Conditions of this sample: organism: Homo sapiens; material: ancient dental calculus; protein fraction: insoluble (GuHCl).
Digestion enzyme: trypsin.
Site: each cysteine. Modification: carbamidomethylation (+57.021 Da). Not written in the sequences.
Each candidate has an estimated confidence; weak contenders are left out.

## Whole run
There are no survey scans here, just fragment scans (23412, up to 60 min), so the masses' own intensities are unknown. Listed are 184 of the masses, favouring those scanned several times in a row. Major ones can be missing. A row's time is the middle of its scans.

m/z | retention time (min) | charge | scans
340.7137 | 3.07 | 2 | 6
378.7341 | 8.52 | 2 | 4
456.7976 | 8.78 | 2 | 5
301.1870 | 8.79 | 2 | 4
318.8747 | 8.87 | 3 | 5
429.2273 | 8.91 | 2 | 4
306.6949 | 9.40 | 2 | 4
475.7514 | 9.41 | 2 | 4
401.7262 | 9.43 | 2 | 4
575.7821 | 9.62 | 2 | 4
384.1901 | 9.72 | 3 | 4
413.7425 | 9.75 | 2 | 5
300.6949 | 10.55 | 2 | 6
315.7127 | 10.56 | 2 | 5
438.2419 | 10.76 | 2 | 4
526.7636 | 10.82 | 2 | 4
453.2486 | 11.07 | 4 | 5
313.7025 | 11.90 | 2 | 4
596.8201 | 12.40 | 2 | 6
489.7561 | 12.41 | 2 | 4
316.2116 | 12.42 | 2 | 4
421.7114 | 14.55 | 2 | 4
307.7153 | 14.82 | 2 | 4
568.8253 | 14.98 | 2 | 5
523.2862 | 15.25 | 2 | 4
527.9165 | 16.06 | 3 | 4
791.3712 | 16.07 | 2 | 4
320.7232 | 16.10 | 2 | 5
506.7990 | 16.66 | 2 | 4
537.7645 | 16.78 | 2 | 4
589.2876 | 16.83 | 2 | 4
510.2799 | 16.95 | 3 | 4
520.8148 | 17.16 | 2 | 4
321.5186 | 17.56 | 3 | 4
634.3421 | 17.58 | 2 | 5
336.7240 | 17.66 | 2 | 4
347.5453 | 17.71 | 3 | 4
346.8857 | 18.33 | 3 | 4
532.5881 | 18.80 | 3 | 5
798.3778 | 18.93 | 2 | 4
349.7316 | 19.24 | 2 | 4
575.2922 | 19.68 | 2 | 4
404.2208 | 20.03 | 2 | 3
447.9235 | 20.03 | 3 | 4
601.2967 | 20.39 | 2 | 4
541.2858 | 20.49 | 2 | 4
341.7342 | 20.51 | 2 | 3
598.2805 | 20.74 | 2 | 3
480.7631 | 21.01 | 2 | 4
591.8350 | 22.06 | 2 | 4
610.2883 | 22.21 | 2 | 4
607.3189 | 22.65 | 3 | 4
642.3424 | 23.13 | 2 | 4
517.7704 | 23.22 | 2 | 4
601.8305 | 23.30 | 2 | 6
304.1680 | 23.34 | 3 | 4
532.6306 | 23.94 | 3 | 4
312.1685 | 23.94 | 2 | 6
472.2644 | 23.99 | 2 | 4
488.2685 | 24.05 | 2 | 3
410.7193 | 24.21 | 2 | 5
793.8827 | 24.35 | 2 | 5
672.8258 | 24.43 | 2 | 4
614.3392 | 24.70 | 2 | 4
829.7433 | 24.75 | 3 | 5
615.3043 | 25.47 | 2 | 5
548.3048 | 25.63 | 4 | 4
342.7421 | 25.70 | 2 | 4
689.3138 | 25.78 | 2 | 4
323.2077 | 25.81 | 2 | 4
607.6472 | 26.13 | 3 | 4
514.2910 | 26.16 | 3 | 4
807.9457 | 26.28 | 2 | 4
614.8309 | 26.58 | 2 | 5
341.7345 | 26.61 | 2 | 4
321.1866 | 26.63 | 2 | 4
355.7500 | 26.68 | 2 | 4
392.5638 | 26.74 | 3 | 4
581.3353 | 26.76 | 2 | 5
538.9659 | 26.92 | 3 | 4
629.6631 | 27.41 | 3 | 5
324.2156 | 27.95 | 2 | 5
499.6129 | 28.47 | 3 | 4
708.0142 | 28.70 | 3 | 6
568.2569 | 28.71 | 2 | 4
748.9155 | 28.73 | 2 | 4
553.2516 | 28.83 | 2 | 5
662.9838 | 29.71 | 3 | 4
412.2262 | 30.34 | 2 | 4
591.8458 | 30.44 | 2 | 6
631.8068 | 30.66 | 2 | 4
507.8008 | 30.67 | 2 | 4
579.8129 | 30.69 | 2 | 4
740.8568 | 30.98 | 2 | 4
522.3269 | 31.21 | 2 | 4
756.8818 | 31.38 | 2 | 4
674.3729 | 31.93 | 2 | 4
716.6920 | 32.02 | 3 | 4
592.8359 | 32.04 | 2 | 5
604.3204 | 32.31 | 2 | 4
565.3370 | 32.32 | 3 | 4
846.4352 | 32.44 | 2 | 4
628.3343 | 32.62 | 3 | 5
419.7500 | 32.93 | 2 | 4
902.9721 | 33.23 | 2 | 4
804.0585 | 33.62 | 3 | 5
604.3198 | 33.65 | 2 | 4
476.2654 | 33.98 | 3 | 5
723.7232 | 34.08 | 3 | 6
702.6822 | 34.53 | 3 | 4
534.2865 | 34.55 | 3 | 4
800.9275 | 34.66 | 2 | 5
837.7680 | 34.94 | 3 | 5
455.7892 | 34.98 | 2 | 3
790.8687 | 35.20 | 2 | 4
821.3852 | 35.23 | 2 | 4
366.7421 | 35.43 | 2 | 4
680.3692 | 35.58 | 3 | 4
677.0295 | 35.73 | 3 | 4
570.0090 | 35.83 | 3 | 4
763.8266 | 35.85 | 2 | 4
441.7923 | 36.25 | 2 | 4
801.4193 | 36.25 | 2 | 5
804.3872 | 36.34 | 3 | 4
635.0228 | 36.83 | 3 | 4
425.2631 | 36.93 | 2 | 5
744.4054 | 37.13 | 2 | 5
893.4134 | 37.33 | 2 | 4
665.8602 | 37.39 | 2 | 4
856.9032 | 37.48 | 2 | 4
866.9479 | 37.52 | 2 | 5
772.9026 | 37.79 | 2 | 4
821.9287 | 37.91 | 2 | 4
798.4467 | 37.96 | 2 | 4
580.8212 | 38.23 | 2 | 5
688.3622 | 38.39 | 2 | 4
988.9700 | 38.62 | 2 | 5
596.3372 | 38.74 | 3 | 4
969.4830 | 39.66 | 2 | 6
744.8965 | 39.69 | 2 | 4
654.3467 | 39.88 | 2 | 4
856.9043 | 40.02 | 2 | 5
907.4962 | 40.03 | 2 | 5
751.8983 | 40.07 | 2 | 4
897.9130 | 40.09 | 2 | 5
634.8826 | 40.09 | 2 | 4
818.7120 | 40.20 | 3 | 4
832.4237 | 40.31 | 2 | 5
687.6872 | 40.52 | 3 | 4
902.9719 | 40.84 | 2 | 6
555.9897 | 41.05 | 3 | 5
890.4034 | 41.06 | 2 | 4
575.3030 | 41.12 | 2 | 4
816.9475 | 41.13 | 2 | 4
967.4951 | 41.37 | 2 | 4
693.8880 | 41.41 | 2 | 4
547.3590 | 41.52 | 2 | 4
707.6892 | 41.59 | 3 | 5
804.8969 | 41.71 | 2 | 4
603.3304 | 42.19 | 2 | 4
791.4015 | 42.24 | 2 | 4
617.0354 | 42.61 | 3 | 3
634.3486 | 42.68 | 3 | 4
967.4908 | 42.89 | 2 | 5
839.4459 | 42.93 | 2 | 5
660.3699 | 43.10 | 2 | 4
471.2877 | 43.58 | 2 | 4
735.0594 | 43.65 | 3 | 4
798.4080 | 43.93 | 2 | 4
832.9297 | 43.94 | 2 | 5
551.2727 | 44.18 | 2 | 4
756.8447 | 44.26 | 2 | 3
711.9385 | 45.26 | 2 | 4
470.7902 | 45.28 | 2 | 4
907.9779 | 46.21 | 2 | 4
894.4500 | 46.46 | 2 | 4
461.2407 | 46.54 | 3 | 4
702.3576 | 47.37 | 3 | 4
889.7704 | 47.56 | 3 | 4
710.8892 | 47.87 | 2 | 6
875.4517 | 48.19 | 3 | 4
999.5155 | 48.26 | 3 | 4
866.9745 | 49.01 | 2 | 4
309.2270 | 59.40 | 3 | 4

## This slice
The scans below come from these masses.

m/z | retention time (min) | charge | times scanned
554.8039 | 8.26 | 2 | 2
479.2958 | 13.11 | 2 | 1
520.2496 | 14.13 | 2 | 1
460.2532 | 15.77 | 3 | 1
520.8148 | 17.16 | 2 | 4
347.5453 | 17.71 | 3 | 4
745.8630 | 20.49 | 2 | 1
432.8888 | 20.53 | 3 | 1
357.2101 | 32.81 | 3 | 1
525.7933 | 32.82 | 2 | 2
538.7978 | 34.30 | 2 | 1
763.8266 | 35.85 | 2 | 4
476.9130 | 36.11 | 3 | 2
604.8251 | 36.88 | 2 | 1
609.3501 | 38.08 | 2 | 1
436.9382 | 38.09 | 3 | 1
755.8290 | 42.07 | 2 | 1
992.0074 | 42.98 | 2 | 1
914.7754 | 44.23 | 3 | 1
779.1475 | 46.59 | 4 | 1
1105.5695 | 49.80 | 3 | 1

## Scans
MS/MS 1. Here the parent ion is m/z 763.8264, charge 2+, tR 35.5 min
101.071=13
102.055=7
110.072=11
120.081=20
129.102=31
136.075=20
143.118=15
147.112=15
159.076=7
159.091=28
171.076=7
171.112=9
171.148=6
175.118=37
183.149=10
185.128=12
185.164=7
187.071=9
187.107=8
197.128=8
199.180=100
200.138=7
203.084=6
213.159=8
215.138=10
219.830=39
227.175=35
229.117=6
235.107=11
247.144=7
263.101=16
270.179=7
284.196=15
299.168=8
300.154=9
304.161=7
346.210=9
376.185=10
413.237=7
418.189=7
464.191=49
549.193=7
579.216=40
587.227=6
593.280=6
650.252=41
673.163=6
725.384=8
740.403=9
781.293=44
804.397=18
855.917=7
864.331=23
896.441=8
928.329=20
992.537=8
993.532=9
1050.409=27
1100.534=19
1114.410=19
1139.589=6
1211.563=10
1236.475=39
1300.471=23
Assigned peaks:
y1: 175.118
y2: 304.161
y3: 464.191
y4: 579.216
y5: 650.252
y6: 781.293
y7: 928.329
y8: 1114.410
y10: 1300.471
b2: 227.175
b3: 284.196
b4: 413.237
y7-CH4SO: 864.331
y8-CH4SO: 1050.409
y8-NH3^2: 549.193
y10-CH4SO: 1236.475
a2: 199.180
int. IG-CO: 143.118
int. GE-CO: 159.076
int. IG: 171.112
int. GE: 187.071
int. MA: 203.084
int. IGE: 300.154
imm E: 102.055
imm W: 159.091
Top hit: LIGEWM(+15.99)MADCER (prob. 0.99)

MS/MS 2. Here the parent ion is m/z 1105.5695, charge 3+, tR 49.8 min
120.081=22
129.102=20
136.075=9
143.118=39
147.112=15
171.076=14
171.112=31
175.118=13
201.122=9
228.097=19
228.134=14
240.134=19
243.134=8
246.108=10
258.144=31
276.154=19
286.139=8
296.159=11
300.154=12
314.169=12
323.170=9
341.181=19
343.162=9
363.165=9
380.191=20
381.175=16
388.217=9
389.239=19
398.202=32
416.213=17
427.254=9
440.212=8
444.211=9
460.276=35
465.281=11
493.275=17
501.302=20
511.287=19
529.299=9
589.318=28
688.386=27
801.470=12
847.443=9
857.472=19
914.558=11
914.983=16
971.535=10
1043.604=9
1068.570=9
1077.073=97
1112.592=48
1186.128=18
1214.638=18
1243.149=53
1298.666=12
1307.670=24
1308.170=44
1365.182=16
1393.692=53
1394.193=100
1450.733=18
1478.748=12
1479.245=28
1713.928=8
Assigned peaks:
y1: 147.112
y2: 276.154
y3: 389.239
y4: 460.276
y5: 589.318
y6: 688.386
y7: 801.470
y8: 914.558
y9: 1043.604
y15: 1713.928
y15^2: 857.472
y16^2: 914.983
y17^2: 971.535
y19^2: 1077.073
y20^2: 1112.592
y21^2: 1186.128
y22^2: 1214.638
y23^2: 1243.149
y24^2: 1307.670
y25^2: 1365.182
y26^2: 1393.692
y28^2: 1478.748
b2: 171.112
b3: 258.144
b5: 416.213
b6: 529.299
y1-H2O: 129.102
y19-NH3^2: 1068.570
y24-H2O^2: 1298.666
b3-H2O: 240.134
b4-H2O: 341.181
b5-H2O: 398.202
b6-H2O: 511.287
a2: 143.118
a5: 388.217
a6: 501.302
int. LS: 201.122
int. STG-H2O: 228.097
int. NL: 228.134
int. LE: 243.134
int. STG: 246.108
int. LGD: 286.139
int. EAL-H2O: 296.159
int. VEA: 300.154
int. EAL: 314.169
int. NLD: 343.162
int. ALEL: 427.254
int. PNLD: 440.212
imm F: 120.081
y24^2+i: 1308.170
y26^2+i: 1394.193
y28^2+i: 1479.245
Top hit: GLSTGLGDEGGFAPNLDSNREALELIVEAIEK (prob. 0.99)

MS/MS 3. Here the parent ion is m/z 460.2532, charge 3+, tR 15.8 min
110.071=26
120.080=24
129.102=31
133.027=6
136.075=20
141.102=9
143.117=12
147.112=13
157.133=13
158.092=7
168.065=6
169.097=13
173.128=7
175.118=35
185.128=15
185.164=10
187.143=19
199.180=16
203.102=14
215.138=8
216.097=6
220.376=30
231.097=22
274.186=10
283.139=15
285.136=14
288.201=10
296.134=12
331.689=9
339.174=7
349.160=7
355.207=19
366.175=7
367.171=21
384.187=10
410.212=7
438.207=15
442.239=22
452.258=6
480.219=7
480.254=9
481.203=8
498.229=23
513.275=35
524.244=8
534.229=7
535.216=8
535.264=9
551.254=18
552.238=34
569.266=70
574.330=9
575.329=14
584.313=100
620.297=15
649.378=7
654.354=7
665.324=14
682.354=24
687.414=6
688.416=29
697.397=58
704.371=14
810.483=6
Assigned peaks:
y1: 147.112
y3: 355.207
y4: 442.239
y5: 513.275
y6: 584.313
y7: 697.397
y8: 810.483
b2: 169.097
b3: 283.139
b4: 384.187
b5: 498.229
b6: 569.266
b7: 682.354
y1-H2O: 129.102
b4-H2O: 366.175
b5-H2O: 480.219
b5-NH3: 481.203
b6-H2O: 551.254
b6-NH3: 552.238
b7-NH3: 665.324
a2: 141.102
a7: 654.354
int. AL-CO: 157.133
int. AL: 185.128
int. NT: 216.097
int. ASH: 296.134
int. AASH: 367.171
imm H: 110.071
Top hit: PANTNALIAASHAK (prob. 0.99)

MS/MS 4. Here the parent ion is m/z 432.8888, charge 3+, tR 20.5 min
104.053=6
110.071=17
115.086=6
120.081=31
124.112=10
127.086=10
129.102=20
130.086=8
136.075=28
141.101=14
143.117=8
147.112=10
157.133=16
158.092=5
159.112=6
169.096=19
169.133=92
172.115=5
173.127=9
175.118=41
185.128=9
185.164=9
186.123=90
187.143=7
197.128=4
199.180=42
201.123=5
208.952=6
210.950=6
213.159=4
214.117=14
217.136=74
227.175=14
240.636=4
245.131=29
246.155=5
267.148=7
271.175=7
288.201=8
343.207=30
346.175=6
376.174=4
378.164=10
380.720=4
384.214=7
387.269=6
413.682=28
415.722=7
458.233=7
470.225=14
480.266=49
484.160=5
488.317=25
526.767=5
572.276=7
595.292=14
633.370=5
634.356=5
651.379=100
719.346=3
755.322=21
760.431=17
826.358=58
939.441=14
Assigned peaks:
y1: 175.118
y2: 246.155
y3: 343.207
y4: 480.266
y4^2: 240.636
y5: 595.292
y6: 755.322
y6^2: 378.164
y7: 826.358
y7^2: 413.682
y8: 939.441
y8^2: 470.225
y9^2: 526.767
b2: 245.131
y1-NH3: 158.092
a2: 217.136
int. ACDH: 484.160
imm M: 104.053
imm H: 110.071
Top hit: LMIIACDHPAR (prob. 0.99)

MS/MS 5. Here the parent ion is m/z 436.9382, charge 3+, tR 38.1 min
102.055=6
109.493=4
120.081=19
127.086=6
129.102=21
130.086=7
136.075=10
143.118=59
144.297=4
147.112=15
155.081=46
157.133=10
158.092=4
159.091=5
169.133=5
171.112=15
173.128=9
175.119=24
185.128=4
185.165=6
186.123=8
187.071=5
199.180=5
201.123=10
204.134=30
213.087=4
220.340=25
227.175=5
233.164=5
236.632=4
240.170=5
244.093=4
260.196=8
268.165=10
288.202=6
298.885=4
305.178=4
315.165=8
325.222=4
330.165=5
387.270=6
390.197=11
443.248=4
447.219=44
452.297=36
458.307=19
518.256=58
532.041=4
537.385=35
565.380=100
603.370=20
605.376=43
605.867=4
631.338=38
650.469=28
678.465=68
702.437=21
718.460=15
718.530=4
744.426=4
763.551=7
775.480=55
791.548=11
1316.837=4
Assigned peaks: none made
Top hit: not identified

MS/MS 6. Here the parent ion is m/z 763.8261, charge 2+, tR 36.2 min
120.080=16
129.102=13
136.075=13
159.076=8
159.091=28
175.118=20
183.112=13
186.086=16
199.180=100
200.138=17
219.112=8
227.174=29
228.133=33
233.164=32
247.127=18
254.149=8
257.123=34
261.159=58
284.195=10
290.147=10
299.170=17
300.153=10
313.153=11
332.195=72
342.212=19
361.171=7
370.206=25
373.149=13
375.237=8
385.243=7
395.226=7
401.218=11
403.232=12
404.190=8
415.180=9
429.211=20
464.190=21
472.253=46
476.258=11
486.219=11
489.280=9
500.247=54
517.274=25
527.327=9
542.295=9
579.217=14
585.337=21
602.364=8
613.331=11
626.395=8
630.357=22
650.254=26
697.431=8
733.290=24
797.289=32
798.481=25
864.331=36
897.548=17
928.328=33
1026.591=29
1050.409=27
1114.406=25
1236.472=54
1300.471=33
The same precursor as scan 1. A modification may sit on another residue here, which would move the fragments between the two sites. Recurring here: that scan's b3, y1, y3, y4, y5, y7, y8 and y10.
Assigned peaks:
y1: 175.118
y3: 464.190
y4: 579.217
y5: 650.254
y6: 797.289
y7: 928.328
y8: 1114.406
y10: 1300.471
b2: 227.174
b3: 284.195
y6-CH4SO: 733.290
y7-CH4SO: 864.331
y8-CH4SO: 1050.409
y10-CH4SO: 1236.472
b4-H2O: 395.226
a2: 199.180
int. IGE: 300.153
int. GEW: 373.149
imm W: 159.091
Top hit: LIGEWMM(+15.99)ADCER (prob. 0.95)

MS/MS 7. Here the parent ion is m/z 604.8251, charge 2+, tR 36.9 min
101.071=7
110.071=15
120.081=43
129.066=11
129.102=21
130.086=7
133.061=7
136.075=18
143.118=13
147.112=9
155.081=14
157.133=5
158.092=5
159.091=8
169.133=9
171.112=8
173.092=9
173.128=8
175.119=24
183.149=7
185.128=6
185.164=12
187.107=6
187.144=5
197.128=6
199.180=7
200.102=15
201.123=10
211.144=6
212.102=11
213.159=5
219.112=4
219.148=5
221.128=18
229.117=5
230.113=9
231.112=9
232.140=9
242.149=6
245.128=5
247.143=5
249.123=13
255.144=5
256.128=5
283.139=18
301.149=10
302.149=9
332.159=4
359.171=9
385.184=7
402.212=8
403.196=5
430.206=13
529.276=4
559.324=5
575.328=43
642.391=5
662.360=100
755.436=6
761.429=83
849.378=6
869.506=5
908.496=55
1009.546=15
Assigned peaks:
y1: 175.119
y2: 232.140
y5: 575.328
y6: 662.360
y7: 761.429
y8: 908.496
y9: 1009.546
b2: 129.066
b3: 200.102
b4: 301.149
y1-NH3: 158.092
b4-H2O: 283.139
b5-H2O: 430.206
b6-H2O: 529.276
a2: 101.071
int. AT-H2O: 155.081
int. AT: 173.092
int. VS: 187.107
int. GAT-H2O: 212.102
int. FV-CO: 219.148
int. TF-CO: 221.128
int. GAT: 230.113
int. TF-H2O: 231.112
int. PF: 245.128
int. FV: 247.143
int. TF: 249.123
int. SPF: 332.159
imm F: 120.081
Top hit: AGATFVSPFVGR (prob. 0.99)

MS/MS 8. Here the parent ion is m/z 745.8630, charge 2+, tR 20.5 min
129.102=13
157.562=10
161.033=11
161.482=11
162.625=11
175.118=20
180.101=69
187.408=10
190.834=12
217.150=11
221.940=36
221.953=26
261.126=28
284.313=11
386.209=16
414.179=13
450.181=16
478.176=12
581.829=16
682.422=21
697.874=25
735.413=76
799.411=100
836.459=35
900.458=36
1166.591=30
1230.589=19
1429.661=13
Assigned peaks: none made
Top hit: unknown

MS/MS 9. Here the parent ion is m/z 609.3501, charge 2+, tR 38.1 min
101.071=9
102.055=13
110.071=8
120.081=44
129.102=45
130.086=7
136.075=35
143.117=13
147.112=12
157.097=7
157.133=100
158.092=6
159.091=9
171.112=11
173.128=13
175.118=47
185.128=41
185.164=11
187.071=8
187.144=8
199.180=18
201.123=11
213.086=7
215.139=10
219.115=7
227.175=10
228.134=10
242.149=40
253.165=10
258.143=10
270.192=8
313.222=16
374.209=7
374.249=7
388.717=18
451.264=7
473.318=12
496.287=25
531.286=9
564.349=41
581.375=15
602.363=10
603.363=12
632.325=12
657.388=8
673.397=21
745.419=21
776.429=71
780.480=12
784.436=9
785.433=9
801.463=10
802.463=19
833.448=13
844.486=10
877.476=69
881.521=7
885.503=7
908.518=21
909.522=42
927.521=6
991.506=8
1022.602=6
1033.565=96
Assigned peaks:
y1: 175.118
y3: 451.264
y4: 564.349
y6: 776.429
y6^2: 388.717
y7: 877.476
y9: 1033.565
b2: 185.128
b3: 242.149
y1-NH3: 158.092
y2-H2O: 270.192
a2: 157.133
int. GV-CO: 129.102
int. IG-CO: 143.117
int. GV: 157.097
int. IG: 171.112
int. VT-CO: 173.128
int. VT: 201.123
int. PD: 213.086
int. GVT: 258.143
imm Y: 136.075
Top hit: AIGVTPDIYLR (prob. 0.99)

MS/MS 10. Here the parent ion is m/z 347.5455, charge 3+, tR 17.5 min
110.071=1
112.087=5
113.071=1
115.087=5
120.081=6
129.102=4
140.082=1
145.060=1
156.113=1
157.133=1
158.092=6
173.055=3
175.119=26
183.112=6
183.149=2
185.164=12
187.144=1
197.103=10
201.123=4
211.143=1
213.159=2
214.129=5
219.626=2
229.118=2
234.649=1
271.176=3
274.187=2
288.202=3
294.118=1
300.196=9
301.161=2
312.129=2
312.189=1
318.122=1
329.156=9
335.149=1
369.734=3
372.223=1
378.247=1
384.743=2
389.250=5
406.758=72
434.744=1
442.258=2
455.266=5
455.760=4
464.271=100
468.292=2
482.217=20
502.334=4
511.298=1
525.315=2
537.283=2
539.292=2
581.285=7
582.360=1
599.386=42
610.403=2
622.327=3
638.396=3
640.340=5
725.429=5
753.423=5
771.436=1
Assigned peaks:
y1: 175.119
y2: 288.202
y3: 389.250
y4: 502.334
y5: 599.386
y5^2: 300.196
y6^2: 378.247
y7^2: 406.758
y8^2: 464.271
b2: 229.118
b5: 539.292
b7: 753.423
y1-NH3: 158.092
y2-NH3: 271.176
y3-NH3: 372.223
y5-NH3: 582.360
y6-NH3^2: 369.734
y8-H2O^2: 455.266
y8-NH3^2: 455.760
a2: 201.123
a5: 511.298
a7: 725.429
int. N(+0.98)G-CO: 145.060
int. N(+0.98)G: 173.055
int. PL-CO: 183.149
int. PL: 211.143
int. GR: 214.129
int. PLT: 312.189
int. N(+0.98)GR: 329.156
int. RPLT: 468.292
imm R-NH3: 112.087
Top hit: LN(+0.98)GRPLTLR (prob. 0.50); else LN(+0.98)GRPITLR (prob. 0.50)
The sequence fits with Ile and with Leu.

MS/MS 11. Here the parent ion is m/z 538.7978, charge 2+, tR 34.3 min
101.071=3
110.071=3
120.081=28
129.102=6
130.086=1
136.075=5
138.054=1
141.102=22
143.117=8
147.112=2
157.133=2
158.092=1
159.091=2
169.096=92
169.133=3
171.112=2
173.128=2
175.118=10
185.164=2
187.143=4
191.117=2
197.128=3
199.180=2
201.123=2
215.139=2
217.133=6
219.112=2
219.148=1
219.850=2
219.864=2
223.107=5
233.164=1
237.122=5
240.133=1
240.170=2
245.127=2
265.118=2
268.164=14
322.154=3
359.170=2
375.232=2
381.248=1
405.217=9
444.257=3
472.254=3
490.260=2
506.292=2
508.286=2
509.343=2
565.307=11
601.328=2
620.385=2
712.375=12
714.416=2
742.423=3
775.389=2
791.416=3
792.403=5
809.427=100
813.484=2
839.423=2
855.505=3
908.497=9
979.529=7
Assigned peaks:
y1: 175.118
y4: 508.286
y5: 565.307
y6: 712.375
y7: 809.427
y7^2: 405.217
y8: 908.497
y9: 979.529
b2: 169.096
b3: 268.164
y1-NH3: 158.092
y7-NH3: 792.403
a2: 141.102
a3: 240.170
int. AV-CO: 143.117
int. VP-CO: 169.133
int. AV: 171.112
int. VP: 197.128
int. PF-CO: 217.133
int. PF: 245.127
int. PFGG: 359.170
int. PFGGI: 472.254
imm F: 120.081
imm Y: 136.075
Top hit: PAVPFGGIYR (prob. 0.99)

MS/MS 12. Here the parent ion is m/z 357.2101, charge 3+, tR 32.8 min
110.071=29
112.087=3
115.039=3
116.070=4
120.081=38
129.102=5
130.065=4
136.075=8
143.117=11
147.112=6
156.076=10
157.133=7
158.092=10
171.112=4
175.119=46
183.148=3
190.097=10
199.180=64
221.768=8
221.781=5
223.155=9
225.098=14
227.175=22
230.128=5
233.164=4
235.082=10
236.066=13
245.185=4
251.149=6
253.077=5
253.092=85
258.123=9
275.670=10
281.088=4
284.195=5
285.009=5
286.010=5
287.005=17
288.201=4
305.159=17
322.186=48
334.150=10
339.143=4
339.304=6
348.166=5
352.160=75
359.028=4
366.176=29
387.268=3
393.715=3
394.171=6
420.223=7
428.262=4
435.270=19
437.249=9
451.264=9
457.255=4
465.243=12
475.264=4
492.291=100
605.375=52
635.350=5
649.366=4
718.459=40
Assigned peaks:
y1: 175.119
y2: 322.186
y3: 435.270
y4: 492.291
y5: 605.375
y6: 718.459
y7^2: 428.262
b3: 352.160
b4: 465.243
b6: 635.350
y1-NH3: 158.092
y2-NH3: 305.159
y4-NH3: 475.264
b3-H2O: 334.150
a4: 437.249
int. IG-CO: 143.117
int. IG: 171.112
int. II-CO: 199.180
int. HI-CO: 223.155
int. DH-CO: 225.098
int. II: 227.175
int. HI: 251.149
int. DH: 253.092
int. IIG: 284.195
int. DHI: 366.176
imm H: 110.071
imm R-NH3: 112.087
imm F: 120.081
Top hit: VDHIIGLFR (prob. 0.99)

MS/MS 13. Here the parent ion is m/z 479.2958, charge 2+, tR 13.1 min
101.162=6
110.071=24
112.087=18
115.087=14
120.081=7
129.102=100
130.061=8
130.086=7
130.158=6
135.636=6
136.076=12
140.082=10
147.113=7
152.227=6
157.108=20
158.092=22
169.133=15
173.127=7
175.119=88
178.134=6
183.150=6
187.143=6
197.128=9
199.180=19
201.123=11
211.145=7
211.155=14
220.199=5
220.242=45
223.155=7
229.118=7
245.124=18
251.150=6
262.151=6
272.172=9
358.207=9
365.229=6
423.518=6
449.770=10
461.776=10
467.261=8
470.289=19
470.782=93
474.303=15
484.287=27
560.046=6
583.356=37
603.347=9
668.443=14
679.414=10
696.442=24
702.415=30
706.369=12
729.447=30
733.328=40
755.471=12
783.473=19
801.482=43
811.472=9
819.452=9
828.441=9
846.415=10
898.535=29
Assigned peaks:
y1: 175.119
y2: 262.151
y4: 474.303
y5: 603.347
y6: 702.415
y7: 801.482
b4: 484.287
b5: 583.356
b6: 696.442
b7: 783.473
y1-H2O: 157.108
y1-NH3: 158.092
y2-NH3: 245.124
y3-NH3: 358.207
b4-NH3: 467.261
b6-NH3: 679.414
a6: 668.443
precursor-H2O^2: 470.289
precursor-NH3^2: 470.782
int. LS-CO: 173.127
int. LS: 201.123
int. VQ(+0.98): 229.118
imm R-NH3: 112.087
Top hit: RVVQ(+0.98)VLSR (prob. 0.99)

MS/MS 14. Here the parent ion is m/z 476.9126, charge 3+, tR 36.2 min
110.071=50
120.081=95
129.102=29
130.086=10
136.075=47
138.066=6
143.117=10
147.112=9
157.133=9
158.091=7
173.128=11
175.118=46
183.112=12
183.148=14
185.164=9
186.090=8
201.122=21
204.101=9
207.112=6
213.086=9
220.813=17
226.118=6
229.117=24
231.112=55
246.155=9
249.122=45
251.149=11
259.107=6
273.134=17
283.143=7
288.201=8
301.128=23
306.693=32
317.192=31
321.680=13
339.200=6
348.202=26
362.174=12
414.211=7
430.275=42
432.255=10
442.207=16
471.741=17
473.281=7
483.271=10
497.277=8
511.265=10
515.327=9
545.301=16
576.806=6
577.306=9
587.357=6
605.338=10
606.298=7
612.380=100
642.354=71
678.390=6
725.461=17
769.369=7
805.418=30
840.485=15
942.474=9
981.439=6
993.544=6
Assigned peaks:
y1: 175.118
y2: 246.155
y3: 317.192
y4: 430.275
y5: 545.301
y6: 642.354
y6^2: 321.680
y7: 805.418
y8: 942.474
y8^2: 471.741
y10^2: 576.806
y1-NH3: 158.091
b2-H2O: 259.107
b5-H2O: 606.298
b6-H2O: 769.369
b8-H2O: 981.439
a2: 249.122
int. DL-CO: 201.122
int. PD: 213.086
int. DL: 229.117
int. LH: 251.149
int. HY-CO: 273.134
int. HY: 301.128
int. PLH: 348.202
int. LHY: 414.211
int. PLHY: 511.265
imm H: 110.071
imm F: 120.081
imm Y: 136.075
y10^2+i: 577.306
Top hit: EFPLHYPDLAAR (prob. 0.99)

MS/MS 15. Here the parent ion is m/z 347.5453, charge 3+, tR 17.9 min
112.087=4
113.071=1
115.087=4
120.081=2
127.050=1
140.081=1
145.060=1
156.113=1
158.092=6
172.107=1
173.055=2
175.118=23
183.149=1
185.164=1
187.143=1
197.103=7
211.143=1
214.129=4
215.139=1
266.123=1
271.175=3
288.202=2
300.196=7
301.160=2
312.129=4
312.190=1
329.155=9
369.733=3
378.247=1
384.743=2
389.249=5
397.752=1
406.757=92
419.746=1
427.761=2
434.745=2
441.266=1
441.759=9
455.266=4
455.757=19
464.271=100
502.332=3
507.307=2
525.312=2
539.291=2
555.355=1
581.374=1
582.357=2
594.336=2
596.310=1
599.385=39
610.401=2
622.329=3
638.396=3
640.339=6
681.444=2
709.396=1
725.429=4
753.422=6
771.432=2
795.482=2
Assigned peaks:
y1: 175.118
y2: 288.202
y3: 389.249
y4: 502.332
y5: 599.385
y5^2: 300.196
y6^2: 378.247
y7^2: 406.757
y8^2: 464.271
b5: 539.291
b7: 753.422
y1-NH3: 158.092
y2-NH3: 271.175
y5-H2O: 581.374
y5-NH3: 582.357
y6-NH3^2: 369.733
y7-NH3: 795.482
y7-H2O^2: 397.752
y8-H2O^2: 455.266
y8-NH3^2: 455.757
a7: 725.429
int. N(+0.98)G-CO: 145.060
int. N(+0.98)G: 173.055
int. PL-CO: 183.149
int. LT-CO: 187.143
int. PL: 211.143
int. GR: 214.129
int. LT: 215.139
int. PLT: 312.190
int. N(+0.98)GR: 329.155
imm R-NH3: 112.087
Top hit: LN(+0.98)GRPLTLR (prob. 0.50); else LN(+0.98)GRPITLR (prob. 0.50)
The sequence fits with Ile and with Leu.

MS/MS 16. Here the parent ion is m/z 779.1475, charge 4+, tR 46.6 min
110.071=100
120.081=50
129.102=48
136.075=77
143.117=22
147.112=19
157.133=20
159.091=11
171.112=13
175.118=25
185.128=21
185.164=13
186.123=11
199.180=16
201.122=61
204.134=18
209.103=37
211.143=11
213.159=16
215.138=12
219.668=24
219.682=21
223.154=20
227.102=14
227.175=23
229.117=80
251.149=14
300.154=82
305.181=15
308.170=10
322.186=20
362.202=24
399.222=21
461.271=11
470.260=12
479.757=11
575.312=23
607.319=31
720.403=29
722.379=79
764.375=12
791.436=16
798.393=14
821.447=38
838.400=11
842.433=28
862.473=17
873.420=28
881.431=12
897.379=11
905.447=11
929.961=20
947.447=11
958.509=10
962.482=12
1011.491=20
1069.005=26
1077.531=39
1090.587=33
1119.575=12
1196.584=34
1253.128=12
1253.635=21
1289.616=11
Assigned peaks:
y1: 147.112
y2: 204.134
y3: 305.181
y4: 362.202
y5: 461.271
y6: 575.312
y7: 722.379
y8: 821.447
y9: 958.509
y9^2: 479.757
y12: 1289.616
y17^2: 873.420
y18^2: 929.961
y19^2: 1011.491
y20^2: 1069.005
y23^2: 1196.584
y24^2: 1253.128
y25^3: 881.431
b2: 229.117
b3: 300.154
b4: 399.222
b5: 470.260
b6: 607.319
b7: 720.403
b8: 791.436
b9: 862.473
b11: 1090.587
b21^2: 1077.531
b22^3: 764.375
y1-H2O: 129.102
y2-H2O: 186.123
a2: 201.122
int. AV-CO: 143.117
int. LA-CO: 157.133
int. AV: 171.112
int. LA: 185.128
int. AH: 209.103
int. HI-CO: 223.154
int. HI: 251.149
int. VAH: 308.170
int. AHI: 322.186
imm H: 110.071
imm F: 120.081
imm Y: 136.075
y24^2+i: 1253.635
Top hit: DLAVAHIAALDYLAGGRDMAEHVFNVGTGK as its M+2 isotope (prob. 0.99)

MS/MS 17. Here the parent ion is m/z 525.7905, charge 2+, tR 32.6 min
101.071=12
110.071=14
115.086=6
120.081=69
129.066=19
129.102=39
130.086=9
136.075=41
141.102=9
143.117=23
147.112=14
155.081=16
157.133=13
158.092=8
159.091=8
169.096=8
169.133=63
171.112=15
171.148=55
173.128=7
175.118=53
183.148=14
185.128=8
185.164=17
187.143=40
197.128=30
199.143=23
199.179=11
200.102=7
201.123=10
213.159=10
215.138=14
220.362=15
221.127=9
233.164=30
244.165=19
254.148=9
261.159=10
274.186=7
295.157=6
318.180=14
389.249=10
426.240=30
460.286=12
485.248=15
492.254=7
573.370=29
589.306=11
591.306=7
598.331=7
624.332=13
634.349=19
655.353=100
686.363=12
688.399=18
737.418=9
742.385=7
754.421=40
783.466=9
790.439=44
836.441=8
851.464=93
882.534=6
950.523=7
Assigned peaks:
y1: 175.118
y3: 485.248
y4: 598.331
y5: 655.353
y6: 754.421
y7^2: 426.240
b2: 129.066
b3: 200.102
y1-NH3: 158.092
a2: 101.071
int. PVG: 254.148
int. GIF: 318.180
imm F: 120.081
imm Y: 136.075
Top hit: AGAPVGIFYR (prob. 0.99)

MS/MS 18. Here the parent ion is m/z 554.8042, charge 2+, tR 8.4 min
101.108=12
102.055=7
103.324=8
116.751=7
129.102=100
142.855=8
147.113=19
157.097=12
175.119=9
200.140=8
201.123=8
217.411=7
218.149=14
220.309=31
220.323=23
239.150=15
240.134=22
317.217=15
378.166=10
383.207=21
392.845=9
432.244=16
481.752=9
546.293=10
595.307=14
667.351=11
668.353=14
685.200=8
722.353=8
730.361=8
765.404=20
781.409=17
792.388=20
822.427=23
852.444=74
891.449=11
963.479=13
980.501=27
Assigned peaks:
y1: 147.113
y2: 218.149
y3: 317.217
y4: 432.244
y5: 595.307
y7: 781.409
y8: 852.444
y9: 980.501
b7: 792.388
b8: 891.449
b9^2: 481.752
y1-H2O: 129.102
y2-H2O: 200.140
y2-NH3: 201.123
y9-NH3: 963.479
b2-H2O: 239.150
b2-NH3: 240.134
a1: 101.108
precursor-NH3^2: 546.293
int. VYD: 378.166
Top hit: KQASVYDVAK (prob. 0.99)

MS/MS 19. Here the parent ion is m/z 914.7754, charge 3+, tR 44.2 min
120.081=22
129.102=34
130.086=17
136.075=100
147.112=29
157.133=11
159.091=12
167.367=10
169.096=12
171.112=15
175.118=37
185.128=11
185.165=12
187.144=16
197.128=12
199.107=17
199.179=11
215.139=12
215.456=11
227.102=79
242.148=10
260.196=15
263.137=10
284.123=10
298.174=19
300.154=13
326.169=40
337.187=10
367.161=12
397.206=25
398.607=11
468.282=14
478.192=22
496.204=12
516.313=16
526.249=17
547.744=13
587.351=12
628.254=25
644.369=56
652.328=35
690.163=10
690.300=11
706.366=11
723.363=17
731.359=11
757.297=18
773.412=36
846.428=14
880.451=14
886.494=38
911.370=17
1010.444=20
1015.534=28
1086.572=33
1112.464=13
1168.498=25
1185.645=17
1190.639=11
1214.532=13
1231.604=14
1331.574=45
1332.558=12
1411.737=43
Assigned peaks: none made
Top hit: unknown

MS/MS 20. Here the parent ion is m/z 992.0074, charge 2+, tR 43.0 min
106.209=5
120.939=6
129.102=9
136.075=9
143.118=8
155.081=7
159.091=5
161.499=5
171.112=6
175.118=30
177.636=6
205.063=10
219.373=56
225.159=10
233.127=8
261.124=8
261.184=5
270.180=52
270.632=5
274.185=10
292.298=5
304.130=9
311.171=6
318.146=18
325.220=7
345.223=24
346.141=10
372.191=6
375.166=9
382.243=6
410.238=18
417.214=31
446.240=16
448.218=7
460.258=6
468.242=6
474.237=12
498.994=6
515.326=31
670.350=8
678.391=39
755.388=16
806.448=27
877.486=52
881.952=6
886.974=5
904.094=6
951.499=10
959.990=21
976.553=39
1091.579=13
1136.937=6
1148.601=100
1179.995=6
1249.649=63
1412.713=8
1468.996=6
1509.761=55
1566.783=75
Assigned peaks: none made
Top hit: no confident match

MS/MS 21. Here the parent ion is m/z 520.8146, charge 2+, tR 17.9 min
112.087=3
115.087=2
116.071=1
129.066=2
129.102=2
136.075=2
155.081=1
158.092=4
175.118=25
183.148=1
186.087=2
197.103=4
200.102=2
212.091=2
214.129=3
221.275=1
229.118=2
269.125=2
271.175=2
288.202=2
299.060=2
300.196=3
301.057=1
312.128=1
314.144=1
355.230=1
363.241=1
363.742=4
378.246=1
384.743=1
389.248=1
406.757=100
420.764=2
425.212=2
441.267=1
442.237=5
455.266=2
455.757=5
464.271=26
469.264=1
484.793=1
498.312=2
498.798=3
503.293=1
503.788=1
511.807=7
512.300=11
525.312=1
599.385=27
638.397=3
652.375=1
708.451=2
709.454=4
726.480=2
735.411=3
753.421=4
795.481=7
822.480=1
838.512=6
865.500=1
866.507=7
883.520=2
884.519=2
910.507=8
Assigned peaks:
y1: 175.118
y2: 288.202
y3: 389.248
y5: 599.385
y5^2: 300.196
y6^2: 378.246
y7^2: 406.757
y8^2: 464.271
b2: 229.118
b4: 442.237
b6: 652.375
b7: 753.421
b8: 866.507
y1-NH3: 158.092
y2-NH3: 271.175
y7-NH3: 795.481
y8-NH3: 910.507
y8-H2O^2: 455.266
y8-NH3^2: 455.757
b2-NH3: 212.091
b4-NH3: 425.212
b7-H2O: 735.411
a8: 838.512
precursor-H2O^2: 511.807
precursor-NH3^2: 512.300
int. GR: 214.129
imm R-NH3: 112.087
Top hit: LN(+0.98)GRPLTLR (prob. 0.50); else LN(+0.98)GRPITLR (prob. 0.50)
The sequence fits with Ile and with Leu.

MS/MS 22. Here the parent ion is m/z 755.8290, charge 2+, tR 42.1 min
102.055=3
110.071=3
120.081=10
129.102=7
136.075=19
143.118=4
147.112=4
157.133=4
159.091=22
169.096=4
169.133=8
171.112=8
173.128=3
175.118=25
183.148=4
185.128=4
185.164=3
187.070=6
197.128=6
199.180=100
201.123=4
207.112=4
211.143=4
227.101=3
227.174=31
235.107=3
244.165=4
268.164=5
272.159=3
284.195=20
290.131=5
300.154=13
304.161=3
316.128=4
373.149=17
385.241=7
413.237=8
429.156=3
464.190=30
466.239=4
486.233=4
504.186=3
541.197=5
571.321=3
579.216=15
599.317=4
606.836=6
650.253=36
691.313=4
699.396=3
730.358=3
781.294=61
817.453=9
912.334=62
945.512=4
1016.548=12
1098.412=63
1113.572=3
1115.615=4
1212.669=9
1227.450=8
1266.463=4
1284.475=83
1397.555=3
Against scan 6, the neutral mass is about 15.99 Da lighter. Recurring here: scan 6's b2, b3, y1, y3, y4 and y5. Shifted by that mass: scan 6's y6 to 781.294, y7 to 912.334, y8 to 1098.412, y10 to 1284.475.
Assigned peaks:
y1: 175.118
y2: 304.161
y3: 464.190
y4: 579.216
y5: 650.253
y6: 781.294
y7: 912.334
y8: 1098.412
y9: 1227.450
y10: 1284.475
y11: 1397.555
b2: 227.174
b3: 284.195
b4: 413.237
b5: 599.317
b6: 730.358
y8-NH3^2: 541.197
y10-H2O: 1266.463
a2: 199.180
a4: 385.241
a5: 571.321
int. IG-CO: 143.118
int. IG: 171.112
int. GE: 187.070
int. IGE: 300.154
int. EW: 316.128
int. GEW: 373.149
int. IGEW: 486.233
int. GEWM: 504.186
imm E: 102.055
imm W: 159.091
Top hit: LIGEWMMADCER (prob. 0.99)

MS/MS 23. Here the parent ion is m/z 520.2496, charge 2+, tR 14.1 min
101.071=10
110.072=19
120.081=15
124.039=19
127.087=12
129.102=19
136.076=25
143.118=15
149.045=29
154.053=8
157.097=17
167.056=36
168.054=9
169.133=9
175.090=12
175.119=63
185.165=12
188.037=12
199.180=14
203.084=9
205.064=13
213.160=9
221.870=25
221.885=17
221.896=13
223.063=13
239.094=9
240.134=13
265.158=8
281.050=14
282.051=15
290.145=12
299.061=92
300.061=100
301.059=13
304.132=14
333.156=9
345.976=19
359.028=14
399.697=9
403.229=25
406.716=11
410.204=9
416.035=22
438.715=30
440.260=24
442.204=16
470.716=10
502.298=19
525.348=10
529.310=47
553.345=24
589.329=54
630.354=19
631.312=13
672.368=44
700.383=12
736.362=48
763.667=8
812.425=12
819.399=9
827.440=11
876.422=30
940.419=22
Assigned peaks:
y1: 175.119
y2: 290.145
y3: 403.229
y4: 502.298
y5: 589.329
y6: 736.362
y7^2: 442.204
y8: 940.419
y8^2: 470.716
b2: 157.097
b3: 304.132
y6-CH4SO: 672.368
y7-CH4SO: 819.399
y7-CH4SO^2: 410.204
y8-CH4SO: 876.422
y8-CH4SO^2: 438.715
b3-CH4SO: 240.134
a2: 129.102
Top hit: VGM(+15.99)M(+15.99)SVLDR (prob. 0.99)

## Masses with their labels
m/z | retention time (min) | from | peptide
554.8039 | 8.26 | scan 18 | KQASVYDVAK
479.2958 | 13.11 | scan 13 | RVVQ(+0.98)VLSR
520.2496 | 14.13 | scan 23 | VGM(+15.99)M(+15.99)SVLDR
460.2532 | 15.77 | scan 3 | PANTNALIAASHAK
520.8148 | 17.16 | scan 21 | LN(+0.98)GRPLTLR (I or L uncertain)
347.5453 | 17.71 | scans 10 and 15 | LN(+0.98)GRPLTLR (I or L uncertain)
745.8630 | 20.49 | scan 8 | unknown
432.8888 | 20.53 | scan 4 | LMIIACDHPAR
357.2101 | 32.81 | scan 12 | VDHIIGLFR
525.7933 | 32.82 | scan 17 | AGAPVGIFYR
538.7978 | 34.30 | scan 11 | PAVPFGGIYR
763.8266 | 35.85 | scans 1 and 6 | LIGEWM(+15.99)MADCER
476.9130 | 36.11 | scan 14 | EFPLHYPDLAAR
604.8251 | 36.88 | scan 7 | AGATFVSPFVGR
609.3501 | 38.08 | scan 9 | AIGVTPDIYLR
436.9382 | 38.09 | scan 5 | unknown
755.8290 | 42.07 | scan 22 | LIGEWMMADCER
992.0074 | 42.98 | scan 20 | unknown
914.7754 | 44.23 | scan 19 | unknown
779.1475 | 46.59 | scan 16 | DLAVAHIAALDYLAGGRDMAEHVFNVGTGK as its M+2 isotope
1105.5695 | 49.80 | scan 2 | GLSTGLGDEGGFAPNLDSNREALELIVEAIEK